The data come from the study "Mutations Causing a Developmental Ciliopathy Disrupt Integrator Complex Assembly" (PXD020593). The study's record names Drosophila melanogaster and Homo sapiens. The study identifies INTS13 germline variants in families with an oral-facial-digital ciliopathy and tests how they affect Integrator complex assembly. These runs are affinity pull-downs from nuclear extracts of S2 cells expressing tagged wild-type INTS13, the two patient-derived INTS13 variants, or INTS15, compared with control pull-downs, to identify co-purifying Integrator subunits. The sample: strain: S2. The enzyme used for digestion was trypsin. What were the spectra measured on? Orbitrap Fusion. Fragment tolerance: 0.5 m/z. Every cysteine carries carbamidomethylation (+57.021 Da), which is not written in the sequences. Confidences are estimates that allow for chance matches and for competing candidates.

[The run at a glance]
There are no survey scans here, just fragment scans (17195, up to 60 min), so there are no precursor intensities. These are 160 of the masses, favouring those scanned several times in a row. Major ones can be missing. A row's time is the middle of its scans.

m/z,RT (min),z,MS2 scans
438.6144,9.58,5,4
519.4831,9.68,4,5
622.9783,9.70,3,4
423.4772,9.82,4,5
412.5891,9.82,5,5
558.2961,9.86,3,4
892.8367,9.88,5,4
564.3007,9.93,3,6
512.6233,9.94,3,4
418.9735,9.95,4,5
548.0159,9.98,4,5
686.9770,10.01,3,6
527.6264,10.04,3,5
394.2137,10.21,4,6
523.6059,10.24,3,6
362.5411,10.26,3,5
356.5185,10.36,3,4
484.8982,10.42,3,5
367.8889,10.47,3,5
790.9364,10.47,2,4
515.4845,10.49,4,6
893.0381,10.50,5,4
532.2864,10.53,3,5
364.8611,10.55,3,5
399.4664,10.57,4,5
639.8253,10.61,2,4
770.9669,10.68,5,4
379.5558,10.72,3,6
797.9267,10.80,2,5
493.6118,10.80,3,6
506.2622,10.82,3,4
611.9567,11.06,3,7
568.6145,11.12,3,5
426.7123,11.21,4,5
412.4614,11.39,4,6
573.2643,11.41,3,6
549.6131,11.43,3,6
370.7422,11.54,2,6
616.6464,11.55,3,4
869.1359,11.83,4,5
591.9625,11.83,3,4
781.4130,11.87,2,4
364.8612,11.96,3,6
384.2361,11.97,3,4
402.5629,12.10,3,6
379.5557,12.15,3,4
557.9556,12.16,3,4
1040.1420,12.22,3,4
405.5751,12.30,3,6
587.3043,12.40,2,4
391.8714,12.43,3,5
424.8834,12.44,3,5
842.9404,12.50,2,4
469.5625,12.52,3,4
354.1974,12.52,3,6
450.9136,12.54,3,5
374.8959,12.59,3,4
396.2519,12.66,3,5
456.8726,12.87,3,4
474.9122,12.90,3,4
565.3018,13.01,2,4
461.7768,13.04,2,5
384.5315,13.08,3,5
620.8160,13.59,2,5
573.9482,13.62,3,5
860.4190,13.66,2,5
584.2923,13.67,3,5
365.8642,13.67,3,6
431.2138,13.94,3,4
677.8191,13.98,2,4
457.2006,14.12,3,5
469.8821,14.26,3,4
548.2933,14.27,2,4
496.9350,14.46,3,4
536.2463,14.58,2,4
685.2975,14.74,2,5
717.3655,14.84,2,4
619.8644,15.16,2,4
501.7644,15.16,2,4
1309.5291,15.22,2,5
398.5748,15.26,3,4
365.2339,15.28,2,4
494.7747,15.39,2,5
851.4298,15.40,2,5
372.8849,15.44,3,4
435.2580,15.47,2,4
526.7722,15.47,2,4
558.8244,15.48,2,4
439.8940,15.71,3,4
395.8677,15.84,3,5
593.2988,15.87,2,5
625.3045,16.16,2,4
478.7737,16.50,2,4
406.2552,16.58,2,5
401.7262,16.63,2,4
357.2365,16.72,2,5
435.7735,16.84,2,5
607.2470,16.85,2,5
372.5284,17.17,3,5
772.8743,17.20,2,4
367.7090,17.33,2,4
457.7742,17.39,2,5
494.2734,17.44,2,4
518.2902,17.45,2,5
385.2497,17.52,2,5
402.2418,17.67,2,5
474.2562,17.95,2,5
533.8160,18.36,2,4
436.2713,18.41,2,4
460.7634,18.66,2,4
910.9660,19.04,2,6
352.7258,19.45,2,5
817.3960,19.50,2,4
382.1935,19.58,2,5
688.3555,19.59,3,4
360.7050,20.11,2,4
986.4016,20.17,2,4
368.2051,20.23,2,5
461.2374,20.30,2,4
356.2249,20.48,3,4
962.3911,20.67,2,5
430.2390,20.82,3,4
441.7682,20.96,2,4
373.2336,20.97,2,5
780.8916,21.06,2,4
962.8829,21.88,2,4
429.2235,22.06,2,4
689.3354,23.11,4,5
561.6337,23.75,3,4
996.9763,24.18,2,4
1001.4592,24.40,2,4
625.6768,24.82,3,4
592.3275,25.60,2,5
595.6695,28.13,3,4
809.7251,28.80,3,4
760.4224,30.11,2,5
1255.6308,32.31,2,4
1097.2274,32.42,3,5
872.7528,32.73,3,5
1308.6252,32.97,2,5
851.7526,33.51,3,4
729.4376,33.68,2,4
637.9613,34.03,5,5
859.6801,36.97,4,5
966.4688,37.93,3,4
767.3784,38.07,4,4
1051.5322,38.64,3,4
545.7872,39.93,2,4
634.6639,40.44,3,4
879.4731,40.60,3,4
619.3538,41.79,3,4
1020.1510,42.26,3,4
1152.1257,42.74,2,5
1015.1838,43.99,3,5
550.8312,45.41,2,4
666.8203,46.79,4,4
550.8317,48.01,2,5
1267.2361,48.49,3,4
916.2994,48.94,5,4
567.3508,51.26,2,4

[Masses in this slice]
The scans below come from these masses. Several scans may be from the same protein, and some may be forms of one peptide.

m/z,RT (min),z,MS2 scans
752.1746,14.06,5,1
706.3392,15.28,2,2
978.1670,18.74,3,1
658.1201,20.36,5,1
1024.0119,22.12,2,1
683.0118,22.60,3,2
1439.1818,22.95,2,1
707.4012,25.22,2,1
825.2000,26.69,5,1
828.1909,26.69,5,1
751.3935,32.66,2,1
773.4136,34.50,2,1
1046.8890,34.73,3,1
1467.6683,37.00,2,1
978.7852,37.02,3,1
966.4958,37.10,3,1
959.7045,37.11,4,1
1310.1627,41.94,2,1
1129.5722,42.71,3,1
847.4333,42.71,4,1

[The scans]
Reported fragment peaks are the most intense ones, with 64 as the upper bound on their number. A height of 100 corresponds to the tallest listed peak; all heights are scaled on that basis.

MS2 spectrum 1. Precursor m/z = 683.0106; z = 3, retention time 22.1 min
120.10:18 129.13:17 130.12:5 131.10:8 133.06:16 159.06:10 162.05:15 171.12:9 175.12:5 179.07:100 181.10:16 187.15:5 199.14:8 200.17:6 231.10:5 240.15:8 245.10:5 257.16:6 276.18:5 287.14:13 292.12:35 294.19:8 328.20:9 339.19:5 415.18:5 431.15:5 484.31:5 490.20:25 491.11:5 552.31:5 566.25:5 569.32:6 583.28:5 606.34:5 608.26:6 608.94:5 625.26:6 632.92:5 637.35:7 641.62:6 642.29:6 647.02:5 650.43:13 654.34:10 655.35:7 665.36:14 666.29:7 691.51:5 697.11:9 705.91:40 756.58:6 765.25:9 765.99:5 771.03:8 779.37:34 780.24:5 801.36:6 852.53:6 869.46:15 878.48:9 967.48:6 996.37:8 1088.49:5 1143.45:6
First choice: SAQKPLKVDDEAQFPTLC
Confidence: near certain
Protein: FI06040p (CG11844-RB, B5RIY3)
Fragment assignments: 120.10 is imm F, 131.10 is a2, 159.06 is b2, 162.05 is y1-17, 179.07 is y1, 199.14 is b4-18^2, 287.14 is b3, 292.12 is y2, 415.18 is b4, 490.20 is y4, 491.11 is y4 M+1, 606.34 is b11^2, 625.26 is b6, 637.35 is y5, 654.34 is y17^3, 697.11 is b13-18^2, 705.91 is b13^2, 765.25 is y6, 779.37 is b14^2, 852.53 is b8, 869.46 is b16-18^2, 878.48 is b16^2, 967.48 is b9

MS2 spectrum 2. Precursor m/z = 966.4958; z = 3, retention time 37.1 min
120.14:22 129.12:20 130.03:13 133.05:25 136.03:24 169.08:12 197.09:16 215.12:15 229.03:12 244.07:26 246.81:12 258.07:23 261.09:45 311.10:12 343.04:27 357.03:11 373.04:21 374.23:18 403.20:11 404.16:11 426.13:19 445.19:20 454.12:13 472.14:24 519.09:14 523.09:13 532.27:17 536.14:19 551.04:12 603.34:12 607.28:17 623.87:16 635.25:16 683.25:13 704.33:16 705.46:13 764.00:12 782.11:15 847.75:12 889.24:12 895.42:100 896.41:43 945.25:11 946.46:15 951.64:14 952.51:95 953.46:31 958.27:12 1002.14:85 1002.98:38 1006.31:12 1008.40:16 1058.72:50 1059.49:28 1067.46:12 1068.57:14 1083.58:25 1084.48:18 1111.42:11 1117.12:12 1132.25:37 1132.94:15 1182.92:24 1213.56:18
First choice: VDQEYFLVNPYGLLYHEITASALNK
Confidence: near certain
Protein: Protein hu-li tai shao (hts, Q02645)
Fragment assignments: 120.14 is imm F, 136.03 is imm Y, 197.09 is b2-18, 215.12 is b2, 244.07 is y2-17, 261.09 is y2, 343.04 is b3, 374.23 is y3, 445.19 is y4, 454.12 is b4-18 or y12^3, 472.14 is b4, 532.27 is y5, 603.34 is y6, 623.87 is y11^2, 635.25 is b5, 704.33 is y7, 895.42 is y16^2 or b7, 946.46 is y9, 952.51 is y17^2, 1002.14 is y18^2, 1058.72 is y19^2, 1083.58 is y10, 1084.48 is y10 M+1, 1132.25 is y20^2, 1213.56 is y21^2

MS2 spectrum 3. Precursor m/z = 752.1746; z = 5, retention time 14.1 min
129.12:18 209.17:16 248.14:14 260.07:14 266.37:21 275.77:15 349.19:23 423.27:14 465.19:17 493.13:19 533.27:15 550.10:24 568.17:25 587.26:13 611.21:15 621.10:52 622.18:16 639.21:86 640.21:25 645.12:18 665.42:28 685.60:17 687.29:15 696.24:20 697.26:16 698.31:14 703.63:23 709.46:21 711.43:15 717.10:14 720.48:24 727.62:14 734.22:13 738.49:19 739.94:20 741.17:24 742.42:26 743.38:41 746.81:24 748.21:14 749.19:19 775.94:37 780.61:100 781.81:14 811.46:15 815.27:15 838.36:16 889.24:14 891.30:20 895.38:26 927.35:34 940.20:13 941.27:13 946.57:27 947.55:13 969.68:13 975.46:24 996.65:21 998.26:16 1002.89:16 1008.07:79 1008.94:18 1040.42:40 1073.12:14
First choice: unknown

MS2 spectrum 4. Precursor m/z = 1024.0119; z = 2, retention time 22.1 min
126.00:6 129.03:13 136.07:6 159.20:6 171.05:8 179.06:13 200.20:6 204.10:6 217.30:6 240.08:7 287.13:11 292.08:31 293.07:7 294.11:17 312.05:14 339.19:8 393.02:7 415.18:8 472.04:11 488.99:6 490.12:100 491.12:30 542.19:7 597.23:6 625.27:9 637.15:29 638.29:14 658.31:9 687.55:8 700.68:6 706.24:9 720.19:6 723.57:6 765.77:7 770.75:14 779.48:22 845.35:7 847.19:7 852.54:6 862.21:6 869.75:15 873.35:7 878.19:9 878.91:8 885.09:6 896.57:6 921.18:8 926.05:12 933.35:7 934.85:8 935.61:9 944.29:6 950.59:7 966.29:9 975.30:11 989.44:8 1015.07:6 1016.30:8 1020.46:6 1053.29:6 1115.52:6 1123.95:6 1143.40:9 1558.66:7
Same neutral mass as scan 1, in a different charge state and at about the same time. The peaks in common include scan 1's b4, b6, b8, b14^2, y1, y2, y4 and y5.
First choice: SAQKPLKVDDEAQFPTLC
Confidence: near certain
Protein: FI06040p (CG11844-RB, B5RIY3)
Fragment assignments: 159.20 is b2, 179.06 is y1, 287.13 is b3, 292.08 is y2, 393.02 is y3, 415.18 is b4, 472.04 is y4-18, 490.12 is y4, 491.12 is y4 M+1, 597.23 is a6, 625.27 is b6, 637.15 is y5, 638.29 is y5 M+1, 779.48 is b14^2, 852.54 is b8, 926.05 is b17-18^2, 950.59 is b9-17, 1015.07 is precursor-18^2

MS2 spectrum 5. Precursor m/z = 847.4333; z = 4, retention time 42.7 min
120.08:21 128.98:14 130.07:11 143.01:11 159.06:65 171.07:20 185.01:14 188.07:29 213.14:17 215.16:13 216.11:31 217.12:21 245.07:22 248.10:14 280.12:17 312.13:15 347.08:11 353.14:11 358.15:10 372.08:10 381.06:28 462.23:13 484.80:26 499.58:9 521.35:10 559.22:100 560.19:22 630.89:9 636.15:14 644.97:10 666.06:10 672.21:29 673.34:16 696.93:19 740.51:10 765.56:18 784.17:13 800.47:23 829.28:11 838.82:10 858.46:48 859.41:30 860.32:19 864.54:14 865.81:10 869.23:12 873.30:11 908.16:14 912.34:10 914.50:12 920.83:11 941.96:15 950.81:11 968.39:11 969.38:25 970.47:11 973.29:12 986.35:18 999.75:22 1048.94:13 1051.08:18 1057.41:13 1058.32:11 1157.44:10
First choice: NTPFLYDLVMTHALEWPSLTAQWLPDVTK
Confidence: very likely
Protein: Chromatin assembly factor 1 p55 subunit (Caf1-55, Q24572)
Fragment assignments: 120.08 is imm F, 128.98 is y1-18, 159.06 is imm W, 188.07 is a2, 216.11 is b2, 248.10 is y2, 280.12 is y5^2, 347.08 is y3, 462.23 is y4, 559.22 is y5, 560.19 is y5 M+1, 672.21 is y6, 673.34 is y6 M+1, 858.46 is y7, 859.41 is y7 M+1, 864.54 is b15-18^2, 873.30 is b15^2, 986.35 is y8, 1057.41 is y9, 1058.32 is y9 M+1

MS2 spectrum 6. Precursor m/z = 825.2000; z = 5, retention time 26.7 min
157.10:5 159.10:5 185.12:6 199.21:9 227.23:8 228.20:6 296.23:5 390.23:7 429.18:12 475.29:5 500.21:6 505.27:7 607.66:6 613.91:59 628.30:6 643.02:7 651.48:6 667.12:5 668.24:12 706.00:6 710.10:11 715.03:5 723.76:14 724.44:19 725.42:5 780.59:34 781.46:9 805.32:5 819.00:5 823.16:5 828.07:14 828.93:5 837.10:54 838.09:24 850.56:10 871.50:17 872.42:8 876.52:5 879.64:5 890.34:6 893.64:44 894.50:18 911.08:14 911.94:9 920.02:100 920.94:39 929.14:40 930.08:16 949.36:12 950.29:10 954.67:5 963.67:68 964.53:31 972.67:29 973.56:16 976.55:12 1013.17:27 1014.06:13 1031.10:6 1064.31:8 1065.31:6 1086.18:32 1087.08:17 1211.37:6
First choice: LILGTHTSDEQNHLLIASVQLPSEDAQFDGSHYDNEK
Confidence: near certain
Protein: Chromatin assembly factor 1 p55 subunit (Caf1-55, Q24572)
Fragment assignments: 199.21 is a2 or b4^2, 227.23 is b2, 390.23 is y3, 475.29 is y8^2, 505.27 is y4, 668.24 is y5, 706.00 is y12^2, 723.76 is b13^2, 780.59 is b14^2, 805.32 is y6, 828.07 is y14^2 or b15-18^2, 837.10 is b15^2, 871.50 is y15^2, 893.64 is b16^2, 920.02 is y16^2, 929.14 is b17^2, 949.36 is y8, 963.67 is b18-18^2, 972.67 is b18^2, 976.55 is y17^2 or y26^3, 1013.17 is b19-18^2 or y27-18^3, 1064.31 is y9, 1065.31 is y9 M+1, 1086.18 is b20^2, 1211.37 is y10

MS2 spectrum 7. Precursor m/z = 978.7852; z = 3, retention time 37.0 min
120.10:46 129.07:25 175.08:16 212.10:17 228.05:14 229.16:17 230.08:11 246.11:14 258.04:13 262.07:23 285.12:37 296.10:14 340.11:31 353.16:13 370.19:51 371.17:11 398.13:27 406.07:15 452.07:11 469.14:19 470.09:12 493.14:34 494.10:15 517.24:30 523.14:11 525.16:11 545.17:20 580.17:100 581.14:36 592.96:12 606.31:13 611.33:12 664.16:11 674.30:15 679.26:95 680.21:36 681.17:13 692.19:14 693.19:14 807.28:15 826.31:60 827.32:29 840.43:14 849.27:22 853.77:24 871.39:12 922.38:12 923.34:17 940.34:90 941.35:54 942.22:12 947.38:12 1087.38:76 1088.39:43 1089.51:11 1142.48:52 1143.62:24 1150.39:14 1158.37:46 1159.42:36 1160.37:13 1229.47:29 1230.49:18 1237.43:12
First choice: GIGGIFFDDIDSPNQEAAFNFVSSCAR
Confidence: near certain
Protein: Oxygen-dependent coproporphyrinogen-III oxidase (Coprox, Q9V3D2)
Fragment assignments: 120.10 is imm F, 175.08 is y1, 228.05 is b3, 246.11 is y2, 285.12 is b4, 340.11 is y6^2, 370.19 is a5, 398.13 is b5, 406.07 is y3, 493.14 is y4, 494.10 is y4 M+1, 517.24 is a6, 545.17 is b6, 580.17 is y5, 581.14 is y5 M+1, 674.30 is b7-18, 679.26 is y6, 680.21 is y6 M+1, 692.19 is b7, 807.28 is b8, 826.31 is y7, 827.32 is y7 M+1, 840.43 is y15-18^2, 849.27 is y15^2, 853.77 is b16^2, 922.38 is b9, 923.34 is y8-17, 940.34 is y8, 941.35 is y8 M+1, 1087.38 is y9, 1088.39 is y9 M+1, 1150.39 is b11, 1158.37 is y10, 1159.42 is y10 M+1, 1229.47 is y11, 1230.49 is y11 M+1, 1237.43 is b12

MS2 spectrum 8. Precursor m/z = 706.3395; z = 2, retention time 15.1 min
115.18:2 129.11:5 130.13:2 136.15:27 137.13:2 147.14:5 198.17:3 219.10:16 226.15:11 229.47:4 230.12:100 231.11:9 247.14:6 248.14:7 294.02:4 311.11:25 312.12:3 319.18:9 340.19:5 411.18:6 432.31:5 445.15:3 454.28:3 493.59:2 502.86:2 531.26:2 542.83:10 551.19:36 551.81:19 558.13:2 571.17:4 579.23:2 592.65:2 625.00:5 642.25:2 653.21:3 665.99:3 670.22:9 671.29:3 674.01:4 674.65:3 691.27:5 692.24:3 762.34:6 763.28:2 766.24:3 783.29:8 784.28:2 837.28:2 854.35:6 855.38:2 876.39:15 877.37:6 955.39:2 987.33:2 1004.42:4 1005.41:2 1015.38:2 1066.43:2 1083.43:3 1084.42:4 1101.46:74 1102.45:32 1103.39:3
First choice: YM[Oxidation]PQNACVIATK
Confidence: near certain
Protein: Chromatin assembly factor 1 p55 subunit (Caf1-55, Q24572)
Fragment assignments: 129.11 is y1-18, 147.14 is y1, 230.12 is y2-18, 248.14 is y2, 311.11 is b2, 319.18 is y3, 432.31 is y4, 502.86 is y9^2, 531.26 is y5, 551.19 is y10^2, 691.27 is y6, 692.24 is y6 M+1, 762.34 is y7, 763.28 is y7 M+1, 876.39 is y8, 877.37 is y8 M+1, 1004.42 is y9, 1005.41 is y9 M+1, 1083.43 is y10-18, 1084.42 is y10-17, 1101.46 is y10, 1102.45 is y10 M+1

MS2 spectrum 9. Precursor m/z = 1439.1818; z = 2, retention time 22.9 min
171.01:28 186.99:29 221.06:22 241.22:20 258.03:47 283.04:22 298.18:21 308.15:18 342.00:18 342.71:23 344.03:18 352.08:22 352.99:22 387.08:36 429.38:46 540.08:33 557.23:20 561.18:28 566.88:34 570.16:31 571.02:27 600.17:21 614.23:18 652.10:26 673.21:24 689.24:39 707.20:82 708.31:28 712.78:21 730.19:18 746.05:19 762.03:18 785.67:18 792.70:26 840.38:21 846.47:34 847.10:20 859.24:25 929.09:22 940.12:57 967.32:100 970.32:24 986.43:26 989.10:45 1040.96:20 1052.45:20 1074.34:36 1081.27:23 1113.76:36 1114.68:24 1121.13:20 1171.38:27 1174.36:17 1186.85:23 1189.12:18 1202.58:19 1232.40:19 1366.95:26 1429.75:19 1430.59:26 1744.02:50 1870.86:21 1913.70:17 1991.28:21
First choice: IGEEQSTEDAEDGPPELLFIHGGHTAK
Confidence: very likely
Protein: Chromatin assembly factor 1 p55 subunit (Caf1-55, Q24572)
Fragment assignments: 171.01 is b2, 283.04 is b3-17, 540.08 is b5-17, 557.23 is b5, 570.16 is y6, 689.24 is y7-18, 707.20 is y7, 708.31 is y7 M+1, 967.32 is y9, 989.10 is b9, 1171.38 is b11-18, 1870.86 is y18-18

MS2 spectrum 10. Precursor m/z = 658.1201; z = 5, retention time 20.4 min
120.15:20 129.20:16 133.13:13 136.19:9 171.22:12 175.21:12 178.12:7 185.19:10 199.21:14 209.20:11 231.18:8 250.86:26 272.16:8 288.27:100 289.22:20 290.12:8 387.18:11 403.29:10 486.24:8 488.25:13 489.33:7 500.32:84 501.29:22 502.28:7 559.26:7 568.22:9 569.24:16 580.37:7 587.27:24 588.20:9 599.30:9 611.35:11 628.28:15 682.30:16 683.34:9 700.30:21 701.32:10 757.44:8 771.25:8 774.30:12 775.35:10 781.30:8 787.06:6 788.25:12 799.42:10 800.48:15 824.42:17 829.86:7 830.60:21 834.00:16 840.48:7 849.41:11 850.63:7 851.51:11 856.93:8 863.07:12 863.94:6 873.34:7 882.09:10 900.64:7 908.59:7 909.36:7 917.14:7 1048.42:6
First choice: TPSSDVLVFDYTKHPSKPEPSGECQPDLR
Confidence: near certain
Protein: Chromatin assembly factor 1 p55 subunit (Caf1-55, Q24572)
Fragment assignments: 120.15 is imm F, 136.19 is imm Y, 171.22 is a2, 175.21 is y1, 199.21 is b2, 250.86 is y4^2, 288.27 is y2, 403.29 is y3, 488.25 is b5, 500.32 is y4, 501.29 is y4 M+1, 559.26 is a6, 569.24 is b6-18, 587.27 is b6, 588.20 is b6 M+1, 611.35 is y5-17, 628.28 is y5, 682.30 is b7-18, 683.34 is b7-18 M+1, 700.30 is b7, 701.32 is b7 M+1, 781.30 is y20^3 or b8-18, 787.06 is b14-18^2, 788.25 is y6, 799.42 is b8, 800.48 is y14^2, 834.00 is b23^3, 908.59 is y16-18^2

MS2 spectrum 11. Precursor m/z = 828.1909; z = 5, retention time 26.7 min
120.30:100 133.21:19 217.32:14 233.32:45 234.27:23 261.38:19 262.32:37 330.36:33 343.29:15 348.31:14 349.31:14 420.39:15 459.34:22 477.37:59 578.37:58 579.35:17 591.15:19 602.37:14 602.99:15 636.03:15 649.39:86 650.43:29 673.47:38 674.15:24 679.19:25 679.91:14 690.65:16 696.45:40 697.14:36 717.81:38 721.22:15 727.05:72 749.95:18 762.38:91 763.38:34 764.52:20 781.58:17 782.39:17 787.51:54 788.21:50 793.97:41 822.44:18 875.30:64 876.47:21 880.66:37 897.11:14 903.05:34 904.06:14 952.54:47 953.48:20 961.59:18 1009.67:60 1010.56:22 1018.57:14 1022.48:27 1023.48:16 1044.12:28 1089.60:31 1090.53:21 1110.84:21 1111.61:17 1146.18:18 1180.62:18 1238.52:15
First choice: NNNTSKPSHTVDAHTAEVNCLSFNPYSEFILATGSADK
Confidence: near certain
Protein: Chromatin assembly factor 1 p55 subunit (Caf1-55, Q24572)
Fragment assignments: 120.30 is imm F, 262.32 is y2, 330.36 is b6^2, 343.29 is b3, 420.39 is y4, 459.34 is y5-18, 477.37 is y5, 578.37 is y6, 579.35 is y6 M+1, 591.15 is b11^2, 649.39 is y7, 650.43 is y7 M+1, 673.47 is b19^3, 727.05 is b20^3, 749.95 is y14^2, 762.38 is y8, 763.38 is y8 M+1, 875.30 is y9, 876.47 is y9 M+1, 880.66 is b24^3 or y16^2, 903.05 is b17^2, 1009.67 is b19^2, 1022.48 is y10, 1023.48 is y10 M+1, 1089.60 is b20^2, 1146.18 is b21^2, 1180.62 is b11, 1238.52 is y12

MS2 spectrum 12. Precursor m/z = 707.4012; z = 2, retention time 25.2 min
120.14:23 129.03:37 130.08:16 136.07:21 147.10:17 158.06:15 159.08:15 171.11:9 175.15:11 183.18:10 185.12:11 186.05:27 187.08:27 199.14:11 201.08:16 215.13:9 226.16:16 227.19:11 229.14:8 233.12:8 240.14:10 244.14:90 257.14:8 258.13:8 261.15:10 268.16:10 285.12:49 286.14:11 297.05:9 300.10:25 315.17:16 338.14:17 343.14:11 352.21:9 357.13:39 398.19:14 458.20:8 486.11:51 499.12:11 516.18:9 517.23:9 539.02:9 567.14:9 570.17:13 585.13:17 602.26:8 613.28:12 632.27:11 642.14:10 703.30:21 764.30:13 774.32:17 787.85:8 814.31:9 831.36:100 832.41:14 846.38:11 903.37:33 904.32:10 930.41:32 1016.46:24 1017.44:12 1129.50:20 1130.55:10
First choice: NAVILGTIDEIQK
Confidence: near certain
Protein: DNA damage-binding protein 1 (pic, Q9XYZ5)
Fragment assignments: 129.03 is y1-18, 147.10 is y1, 158.06 is a2, 186.05 is b2, 257.14 is a3 or y2-18, 268.16 is b3-17, 285.12 is b3, 398.19 is b4, 517.23 is y4, 632.27 is y5, 846.38 is y7, 903.37 is y8, 904.32 is y8 M+1, 1016.46 is y9, 1017.44 is y9 M+1, 1129.50 is y10, 1130.55 is y10 M+1

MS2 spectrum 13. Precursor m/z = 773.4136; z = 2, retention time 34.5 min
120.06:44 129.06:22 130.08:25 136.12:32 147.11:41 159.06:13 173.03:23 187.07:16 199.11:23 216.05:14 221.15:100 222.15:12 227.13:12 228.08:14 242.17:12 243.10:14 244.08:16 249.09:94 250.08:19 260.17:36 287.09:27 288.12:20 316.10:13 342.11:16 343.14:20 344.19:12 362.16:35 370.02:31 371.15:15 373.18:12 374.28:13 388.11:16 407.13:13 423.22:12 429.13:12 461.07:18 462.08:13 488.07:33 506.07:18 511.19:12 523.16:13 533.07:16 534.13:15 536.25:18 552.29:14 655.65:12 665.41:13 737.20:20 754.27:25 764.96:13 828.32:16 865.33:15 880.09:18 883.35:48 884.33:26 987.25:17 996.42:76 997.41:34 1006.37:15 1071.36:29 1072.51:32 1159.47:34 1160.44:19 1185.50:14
First choice: TFLINEYLEYLK
Confidence: near certain
Protein: Chromatin assembly factor 1, p180 subunit (Caf1-180, Q9W3D1)
Fragment assignments: 120.06 is imm F, 129.06 is y1-18, 130.08 is y1-17, 136.12 is imm Y, 147.11 is y1, 221.15 is a2, 242.17 is y2-18, 243.10 is y2-17, 249.09 is b2, 260.17 is y2, 362.16 is b3, 423.22 is y3, 536.25 is y8^2, 552.29 is y4, 665.41 is y5, 828.32 is y6, 1071.36 is y8

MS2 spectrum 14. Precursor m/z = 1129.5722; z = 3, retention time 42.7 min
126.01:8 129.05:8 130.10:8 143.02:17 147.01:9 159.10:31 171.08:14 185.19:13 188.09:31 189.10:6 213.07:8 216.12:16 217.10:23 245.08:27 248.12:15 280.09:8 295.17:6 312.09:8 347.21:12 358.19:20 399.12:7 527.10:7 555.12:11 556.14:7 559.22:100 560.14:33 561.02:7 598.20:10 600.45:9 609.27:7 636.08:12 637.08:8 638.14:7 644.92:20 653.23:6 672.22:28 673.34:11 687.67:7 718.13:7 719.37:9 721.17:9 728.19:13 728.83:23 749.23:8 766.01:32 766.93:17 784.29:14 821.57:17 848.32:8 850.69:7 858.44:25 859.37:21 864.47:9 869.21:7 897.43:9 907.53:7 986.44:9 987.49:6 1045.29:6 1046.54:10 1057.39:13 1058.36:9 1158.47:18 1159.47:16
Same neutral mass as scan 5, at another charge and at about the same time. Recurring here: that scan's y2, y3, y5, y5^2, y6, y7, y8 and y9.
First choice: NTPFLYDLVMTHALEWPSLTAQWLPDVTK
Confidence: near certain
Protein: Chromatin assembly factor 1 p55 subunit (Caf1-55, Q24572)
Fragment assignments: 129.05 is y1-18, 147.01 is y1, 159.10 is imm W, 188.09 is a2, 216.12 is b2, 248.12 is y2, 280.09 is y5^2, 295.17 is b3-18, 347.21 is y3, 555.12 is b5-18, 559.22 is y5, 560.14 is y5 M+1, 672.22 is y6, 673.34 is y6 M+1, 718.13 is b6-18, 821.57 is y14^2, 858.44 is y7, 864.47 is b15-18^2, 986.44 is y8, 987.49 is y8 M+1, 1046.54 is y18^2, 1057.39 is y9, 1158.47 is y10, 1159.47 is y10 M+1

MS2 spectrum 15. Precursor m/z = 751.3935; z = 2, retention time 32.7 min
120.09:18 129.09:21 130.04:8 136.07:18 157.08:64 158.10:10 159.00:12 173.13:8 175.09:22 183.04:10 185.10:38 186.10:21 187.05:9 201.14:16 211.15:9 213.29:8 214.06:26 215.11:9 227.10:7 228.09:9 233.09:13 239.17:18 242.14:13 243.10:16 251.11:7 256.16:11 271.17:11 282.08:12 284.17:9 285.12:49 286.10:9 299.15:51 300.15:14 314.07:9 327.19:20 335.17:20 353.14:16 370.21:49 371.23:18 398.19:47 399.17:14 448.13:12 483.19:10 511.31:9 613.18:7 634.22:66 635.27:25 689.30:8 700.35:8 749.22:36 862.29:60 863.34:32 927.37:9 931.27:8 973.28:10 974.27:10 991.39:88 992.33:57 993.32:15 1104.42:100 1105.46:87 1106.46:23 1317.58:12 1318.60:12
First choice: ALGGVIELDWICR
Confidence: near certain
Protein: YTH domain-containing protein 1 (Ythdc1, Q9VZQ1)
Fragment assignments: 157.08 is a2 or y1-18, 159.00 is imm W, 175.09 is y1, 185.10 is b2, 214.06 is a3, 242.14 is b3, 271.17 is a4, 299.15 is b4, 335.17 is y2, 370.21 is a5, 398.19 is b5, 399.17 is b5 M+1, 448.13 is y3, 511.31 is b6, 634.22 is y4, 635.27 is y4 M+1, 749.22 is y5, 862.29 is y6, 863.34 is y6 M+1, 991.39 is y7, 992.33 is y7 M+1, 1104.42 is y8, 1105.46 is y8 M+1, 1317.58 is y11, 1318.60 is y11 M+1

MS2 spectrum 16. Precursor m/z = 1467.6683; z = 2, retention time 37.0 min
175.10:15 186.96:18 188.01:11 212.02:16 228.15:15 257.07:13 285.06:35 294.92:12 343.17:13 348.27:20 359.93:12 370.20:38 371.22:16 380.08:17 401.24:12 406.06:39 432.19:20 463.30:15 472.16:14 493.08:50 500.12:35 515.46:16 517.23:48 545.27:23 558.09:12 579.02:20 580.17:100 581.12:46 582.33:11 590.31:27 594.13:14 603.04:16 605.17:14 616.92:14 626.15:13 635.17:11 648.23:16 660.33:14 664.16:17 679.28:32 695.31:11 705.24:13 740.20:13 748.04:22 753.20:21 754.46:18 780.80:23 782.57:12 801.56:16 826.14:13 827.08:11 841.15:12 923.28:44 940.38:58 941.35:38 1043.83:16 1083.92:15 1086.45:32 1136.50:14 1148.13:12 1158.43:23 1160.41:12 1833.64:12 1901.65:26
The same neutral mass as scan 7, in a different charge state and at about the same time. Recurring here: that scan's b6, y1, y3, y4, y5, y6, y8 and y10.
First choice: GIGGIFFDDIDSPNQEAAFNFVSSCAR
Confidence: very likely
Protein: Oxygen-dependent coproporphyrinogen-III oxidase (Coprox, Q9V3D2)
Fragment assignments: 175.10 is y1, 228.15 is b3, 257.07 is a4, 285.06 is b4, 370.20 is a5, 380.08 is b5-18, 406.06 is y3, 493.08 is y4, 517.23 is a6, 545.27 is b6, 580.17 is y5, 581.12 is y5 M+1, 679.28 is y6, 923.28 is y8-17, 940.38 is y8, 941.35 is y8 M+1, 1158.43 is y10

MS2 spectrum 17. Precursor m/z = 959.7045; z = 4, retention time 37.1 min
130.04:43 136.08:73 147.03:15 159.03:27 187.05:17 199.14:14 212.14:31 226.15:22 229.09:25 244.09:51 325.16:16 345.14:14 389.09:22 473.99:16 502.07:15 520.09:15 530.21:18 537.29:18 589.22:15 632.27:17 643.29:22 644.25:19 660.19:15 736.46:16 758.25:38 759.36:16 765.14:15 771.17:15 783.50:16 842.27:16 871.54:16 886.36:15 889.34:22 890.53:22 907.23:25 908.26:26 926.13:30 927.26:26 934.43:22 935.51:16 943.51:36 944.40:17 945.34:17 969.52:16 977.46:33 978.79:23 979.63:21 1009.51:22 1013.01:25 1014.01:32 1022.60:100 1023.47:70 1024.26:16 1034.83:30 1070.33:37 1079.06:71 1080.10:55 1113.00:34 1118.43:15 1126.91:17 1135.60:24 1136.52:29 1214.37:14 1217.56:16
First choice: EGYGLSWNPNLN[Deamidated]GYLLSASDDHTICLWDINATPK
Confidence: likely
Other candidates: EGYGLSWNPNLNGYLLSASDDHTICLWDINATPK with an M+1 precursor - long shot; EGYGLSWNPN[Deamidated]LNGYLLSASDDHTICLWDINATPK - long shot
Protein: Chromatin assembly factor 1 p55 subunit (Caf1-55, Q24572)
Fragment assignments for the leading candidate: 136.08 is imm Y, 147.03 is y1, 159.03 is imm W, 187.05 is b2, 244.09 is y2, 345.14 is y3, 389.09 is b4-18, 502.07 is b5-18, 520.09 is b5, 530.21 is y5, 589.22 is b6-18, 643.29 is y6, 758.25 is y7, 759.36 is y7 M+1, 842.27 is y14^2, 889.34 is b8-18, 907.23 is b8, 943.51 is y16^2, 977.46 is y26^3, 978.79 is y17^2, 1022.60 is y18^2, 1079.06 is y19^2, 1118.43 is b10, 1135.60 is y20^2, 1214.37 is b11-17, 1217.56 is y10

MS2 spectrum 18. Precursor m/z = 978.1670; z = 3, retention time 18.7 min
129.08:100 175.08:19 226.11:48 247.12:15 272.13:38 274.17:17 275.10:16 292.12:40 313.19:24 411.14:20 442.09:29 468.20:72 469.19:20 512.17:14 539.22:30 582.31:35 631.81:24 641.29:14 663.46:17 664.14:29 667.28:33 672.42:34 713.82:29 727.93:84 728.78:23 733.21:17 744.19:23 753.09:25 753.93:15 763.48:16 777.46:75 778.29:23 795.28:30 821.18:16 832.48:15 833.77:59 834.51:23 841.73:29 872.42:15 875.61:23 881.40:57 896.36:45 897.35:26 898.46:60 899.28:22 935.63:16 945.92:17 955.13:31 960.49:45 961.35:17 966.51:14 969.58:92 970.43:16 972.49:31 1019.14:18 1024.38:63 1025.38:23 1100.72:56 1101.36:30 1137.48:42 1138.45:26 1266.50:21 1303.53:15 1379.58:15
First choice: KYPQSEPETEHQVIEIQTQQAPVPR
Confidence: near certain
Protein: Protein hu-li tai shao (hts, Q02645)
Fragment assignments: 175.08 is y1, 272.13 is y2, 274.17 is b2-18, 292.12 is b2, 468.20 is y4, 469.19 is y4 M+1, 539.22 is y5, 582.31 is y15^3, 667.28 is y6, 727.93 is b12^2, 733.21 is b6, 777.46 is b13^2, 795.28 is y7, 833.77 is b14^2, 872.42 is y15^2, 881.40 is y23^3, 896.36 is y8, 897.35 is y8 M+1, 898.46 is b15^2, 935.63 is y24^3, 945.92 is b16-18^2, 955.13 is b16^2, 972.49 is precursor-18^3, 1019.14 is b17^2, 1024.38 is y9, 1025.38 is y9 M+1, 1100.72 is y19^2, 1137.48 is y10, 1138.45 is y10 M+1, 1266.50 is y11, 1379.58 is y12 or b24^2

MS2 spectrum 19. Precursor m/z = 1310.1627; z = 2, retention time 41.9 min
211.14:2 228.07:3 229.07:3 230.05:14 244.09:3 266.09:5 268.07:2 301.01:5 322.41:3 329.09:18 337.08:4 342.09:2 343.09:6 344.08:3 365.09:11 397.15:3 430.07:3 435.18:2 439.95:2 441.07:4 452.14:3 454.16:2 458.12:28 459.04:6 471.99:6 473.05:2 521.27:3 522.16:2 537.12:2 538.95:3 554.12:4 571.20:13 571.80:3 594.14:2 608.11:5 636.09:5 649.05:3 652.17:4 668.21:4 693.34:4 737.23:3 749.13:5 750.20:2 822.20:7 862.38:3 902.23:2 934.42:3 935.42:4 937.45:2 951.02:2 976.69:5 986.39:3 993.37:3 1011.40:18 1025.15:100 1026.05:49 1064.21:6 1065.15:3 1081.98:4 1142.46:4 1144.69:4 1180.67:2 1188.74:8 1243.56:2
First choice: NDVELPPAVSSLGYLLEEEELFR
Confidence: near certain
Protein: Protein hu-li tai shao (hts, Q02645)
Fragment assignments: 230.05 is b2, 301.01 is a3, 329.09 is b3, 430.07 is a4, 435.18 is y3, 441.07 is b4-17, 458.12 is b4, 459.04 is b4 M+1, 554.12 is b5-17, 571.20 is b5, 668.21 is b6, 693.34 is y5, 737.23 is a7, 822.20 is y6, 934.42 is y7-17, 935.42 is b9, 1025.15 is y18^2

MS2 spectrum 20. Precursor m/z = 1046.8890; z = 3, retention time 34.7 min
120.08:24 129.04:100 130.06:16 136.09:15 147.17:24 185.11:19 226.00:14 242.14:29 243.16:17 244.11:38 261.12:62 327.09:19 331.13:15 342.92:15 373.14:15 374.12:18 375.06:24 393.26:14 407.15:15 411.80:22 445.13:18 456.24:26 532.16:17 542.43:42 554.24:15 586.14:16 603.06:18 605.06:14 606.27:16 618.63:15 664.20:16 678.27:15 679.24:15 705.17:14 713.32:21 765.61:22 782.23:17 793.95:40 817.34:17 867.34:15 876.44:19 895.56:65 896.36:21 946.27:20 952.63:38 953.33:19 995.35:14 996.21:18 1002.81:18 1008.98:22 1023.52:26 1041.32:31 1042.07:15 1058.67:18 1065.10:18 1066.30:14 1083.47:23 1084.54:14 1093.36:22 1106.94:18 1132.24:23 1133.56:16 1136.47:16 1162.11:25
Compared with scan 2, the neutral mass is about 241.18 Da heavier. Shared peaks include scan 2's y2, y3, y4, y5, y10, y17^2, y19^2 and y20^2. Moved by the same mass: scan 2's b2 to 456.24 (b4 here), b4 to 713.32 (b6 here), b5 to 876.44 (b7 here).
First choice: LKVDQEYFLVNPYGLLYHEITASALNK
Confidence: near certain
Protein: Protein hu-li tai shao (hts, Q02645)
Fragment assignments: 120.08 is imm F, 129.04 is y1-18, 136.09 is imm Y, 147.17 is y1, 242.14 is b2, 244.11 is y2-17, 261.12 is y2, 374.12 is y3, 445.13 is y4, 456.24 is b4, 532.16 is y5, 542.43 is y10^2, 713.32 is b6, 765.61 is y14^2, 817.34 is y8, 876.44 is b7, 895.56 is y16^2, 952.63 is y17^2, 1023.52 is b8, 1058.67 is y19^2, 1083.47 is y10, 1084.54 is y10 M+1, 1132.24 is y20^2, 1136.47 is b9

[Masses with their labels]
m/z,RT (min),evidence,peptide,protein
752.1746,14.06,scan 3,not assigned,-
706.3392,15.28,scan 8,YM[Oxidation]PQNACVIATK,Caf1-55
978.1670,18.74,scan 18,KYPQSEPETEHQVIEIQTQQAPVPR,hts
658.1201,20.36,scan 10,TPSSDVLVFDYTKHPSKPEPSGECQPDLR,Caf1-55
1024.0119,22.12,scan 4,SAQKPLKVDDEAQFPTLC,FI06040p (B5RIY3)
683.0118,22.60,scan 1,SAQKPLKVDDEAQFPTLC,FI06040p (B5RIY3)
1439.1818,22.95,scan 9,IGEEQSTEDAEDGPPELLFIHGGHTAK,Caf1-55
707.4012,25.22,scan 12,NAVILGTIDEIQK,pic
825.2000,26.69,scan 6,LILGTHTSDEQNHLLIASVQLPSEDAQFDGSHYDNEK,Caf1-55
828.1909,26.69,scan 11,NNNTSKPSHTVDAHTAEVNCLSFNPYSEFILATGSADK,Caf1-55
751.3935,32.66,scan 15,ALGGVIELDWICR,Ythdc1
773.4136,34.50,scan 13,TFLINEYLEYLK,Caf1-180
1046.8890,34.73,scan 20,LKVDQEYFLVNPYGLLYHEITASALNK,hts
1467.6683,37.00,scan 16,GIGGIFFDDIDSPNQEAAFNFVSSCAR,Coprox
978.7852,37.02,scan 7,GIGGIFFDDIDSPNQEAAFNFVSSCAR,Coprox
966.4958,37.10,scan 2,VDQEYFLVNPYGLLYHEITASALNK,hts
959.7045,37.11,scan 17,EGYGLSWNPNLN[Deamidated]GYLLSASDDHTICLWDINATPK (uncertain),Caf1-55
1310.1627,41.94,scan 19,NDVELPPAVSSLGYLLEEEELFR,hts
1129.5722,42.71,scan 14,NTPFLYDLVMTHALEWPSLTAQWLPDVTK,Caf1-55
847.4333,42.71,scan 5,NTPFLYDLVMTHALEWPSLTAQWLPDVTK,Caf1-55

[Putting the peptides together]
- Scans 2, 18, 19 and 20: 4 peptides of Protein hu-li tai shao (hts, Q02645). These scans cover residues 147-173, 407-429 and 626-650 of its 1156 residues.
- Scans 5, 6, 8, 9, 10, 11, 14 and 17: 7 peptides of Chromatin assembly factor 1 p55 subunit (Caf1-55, Q24572). These scans cover residues 31-59, 70-106, 136-176, 183-216, 263-300 and 354-380 of its 430 residues.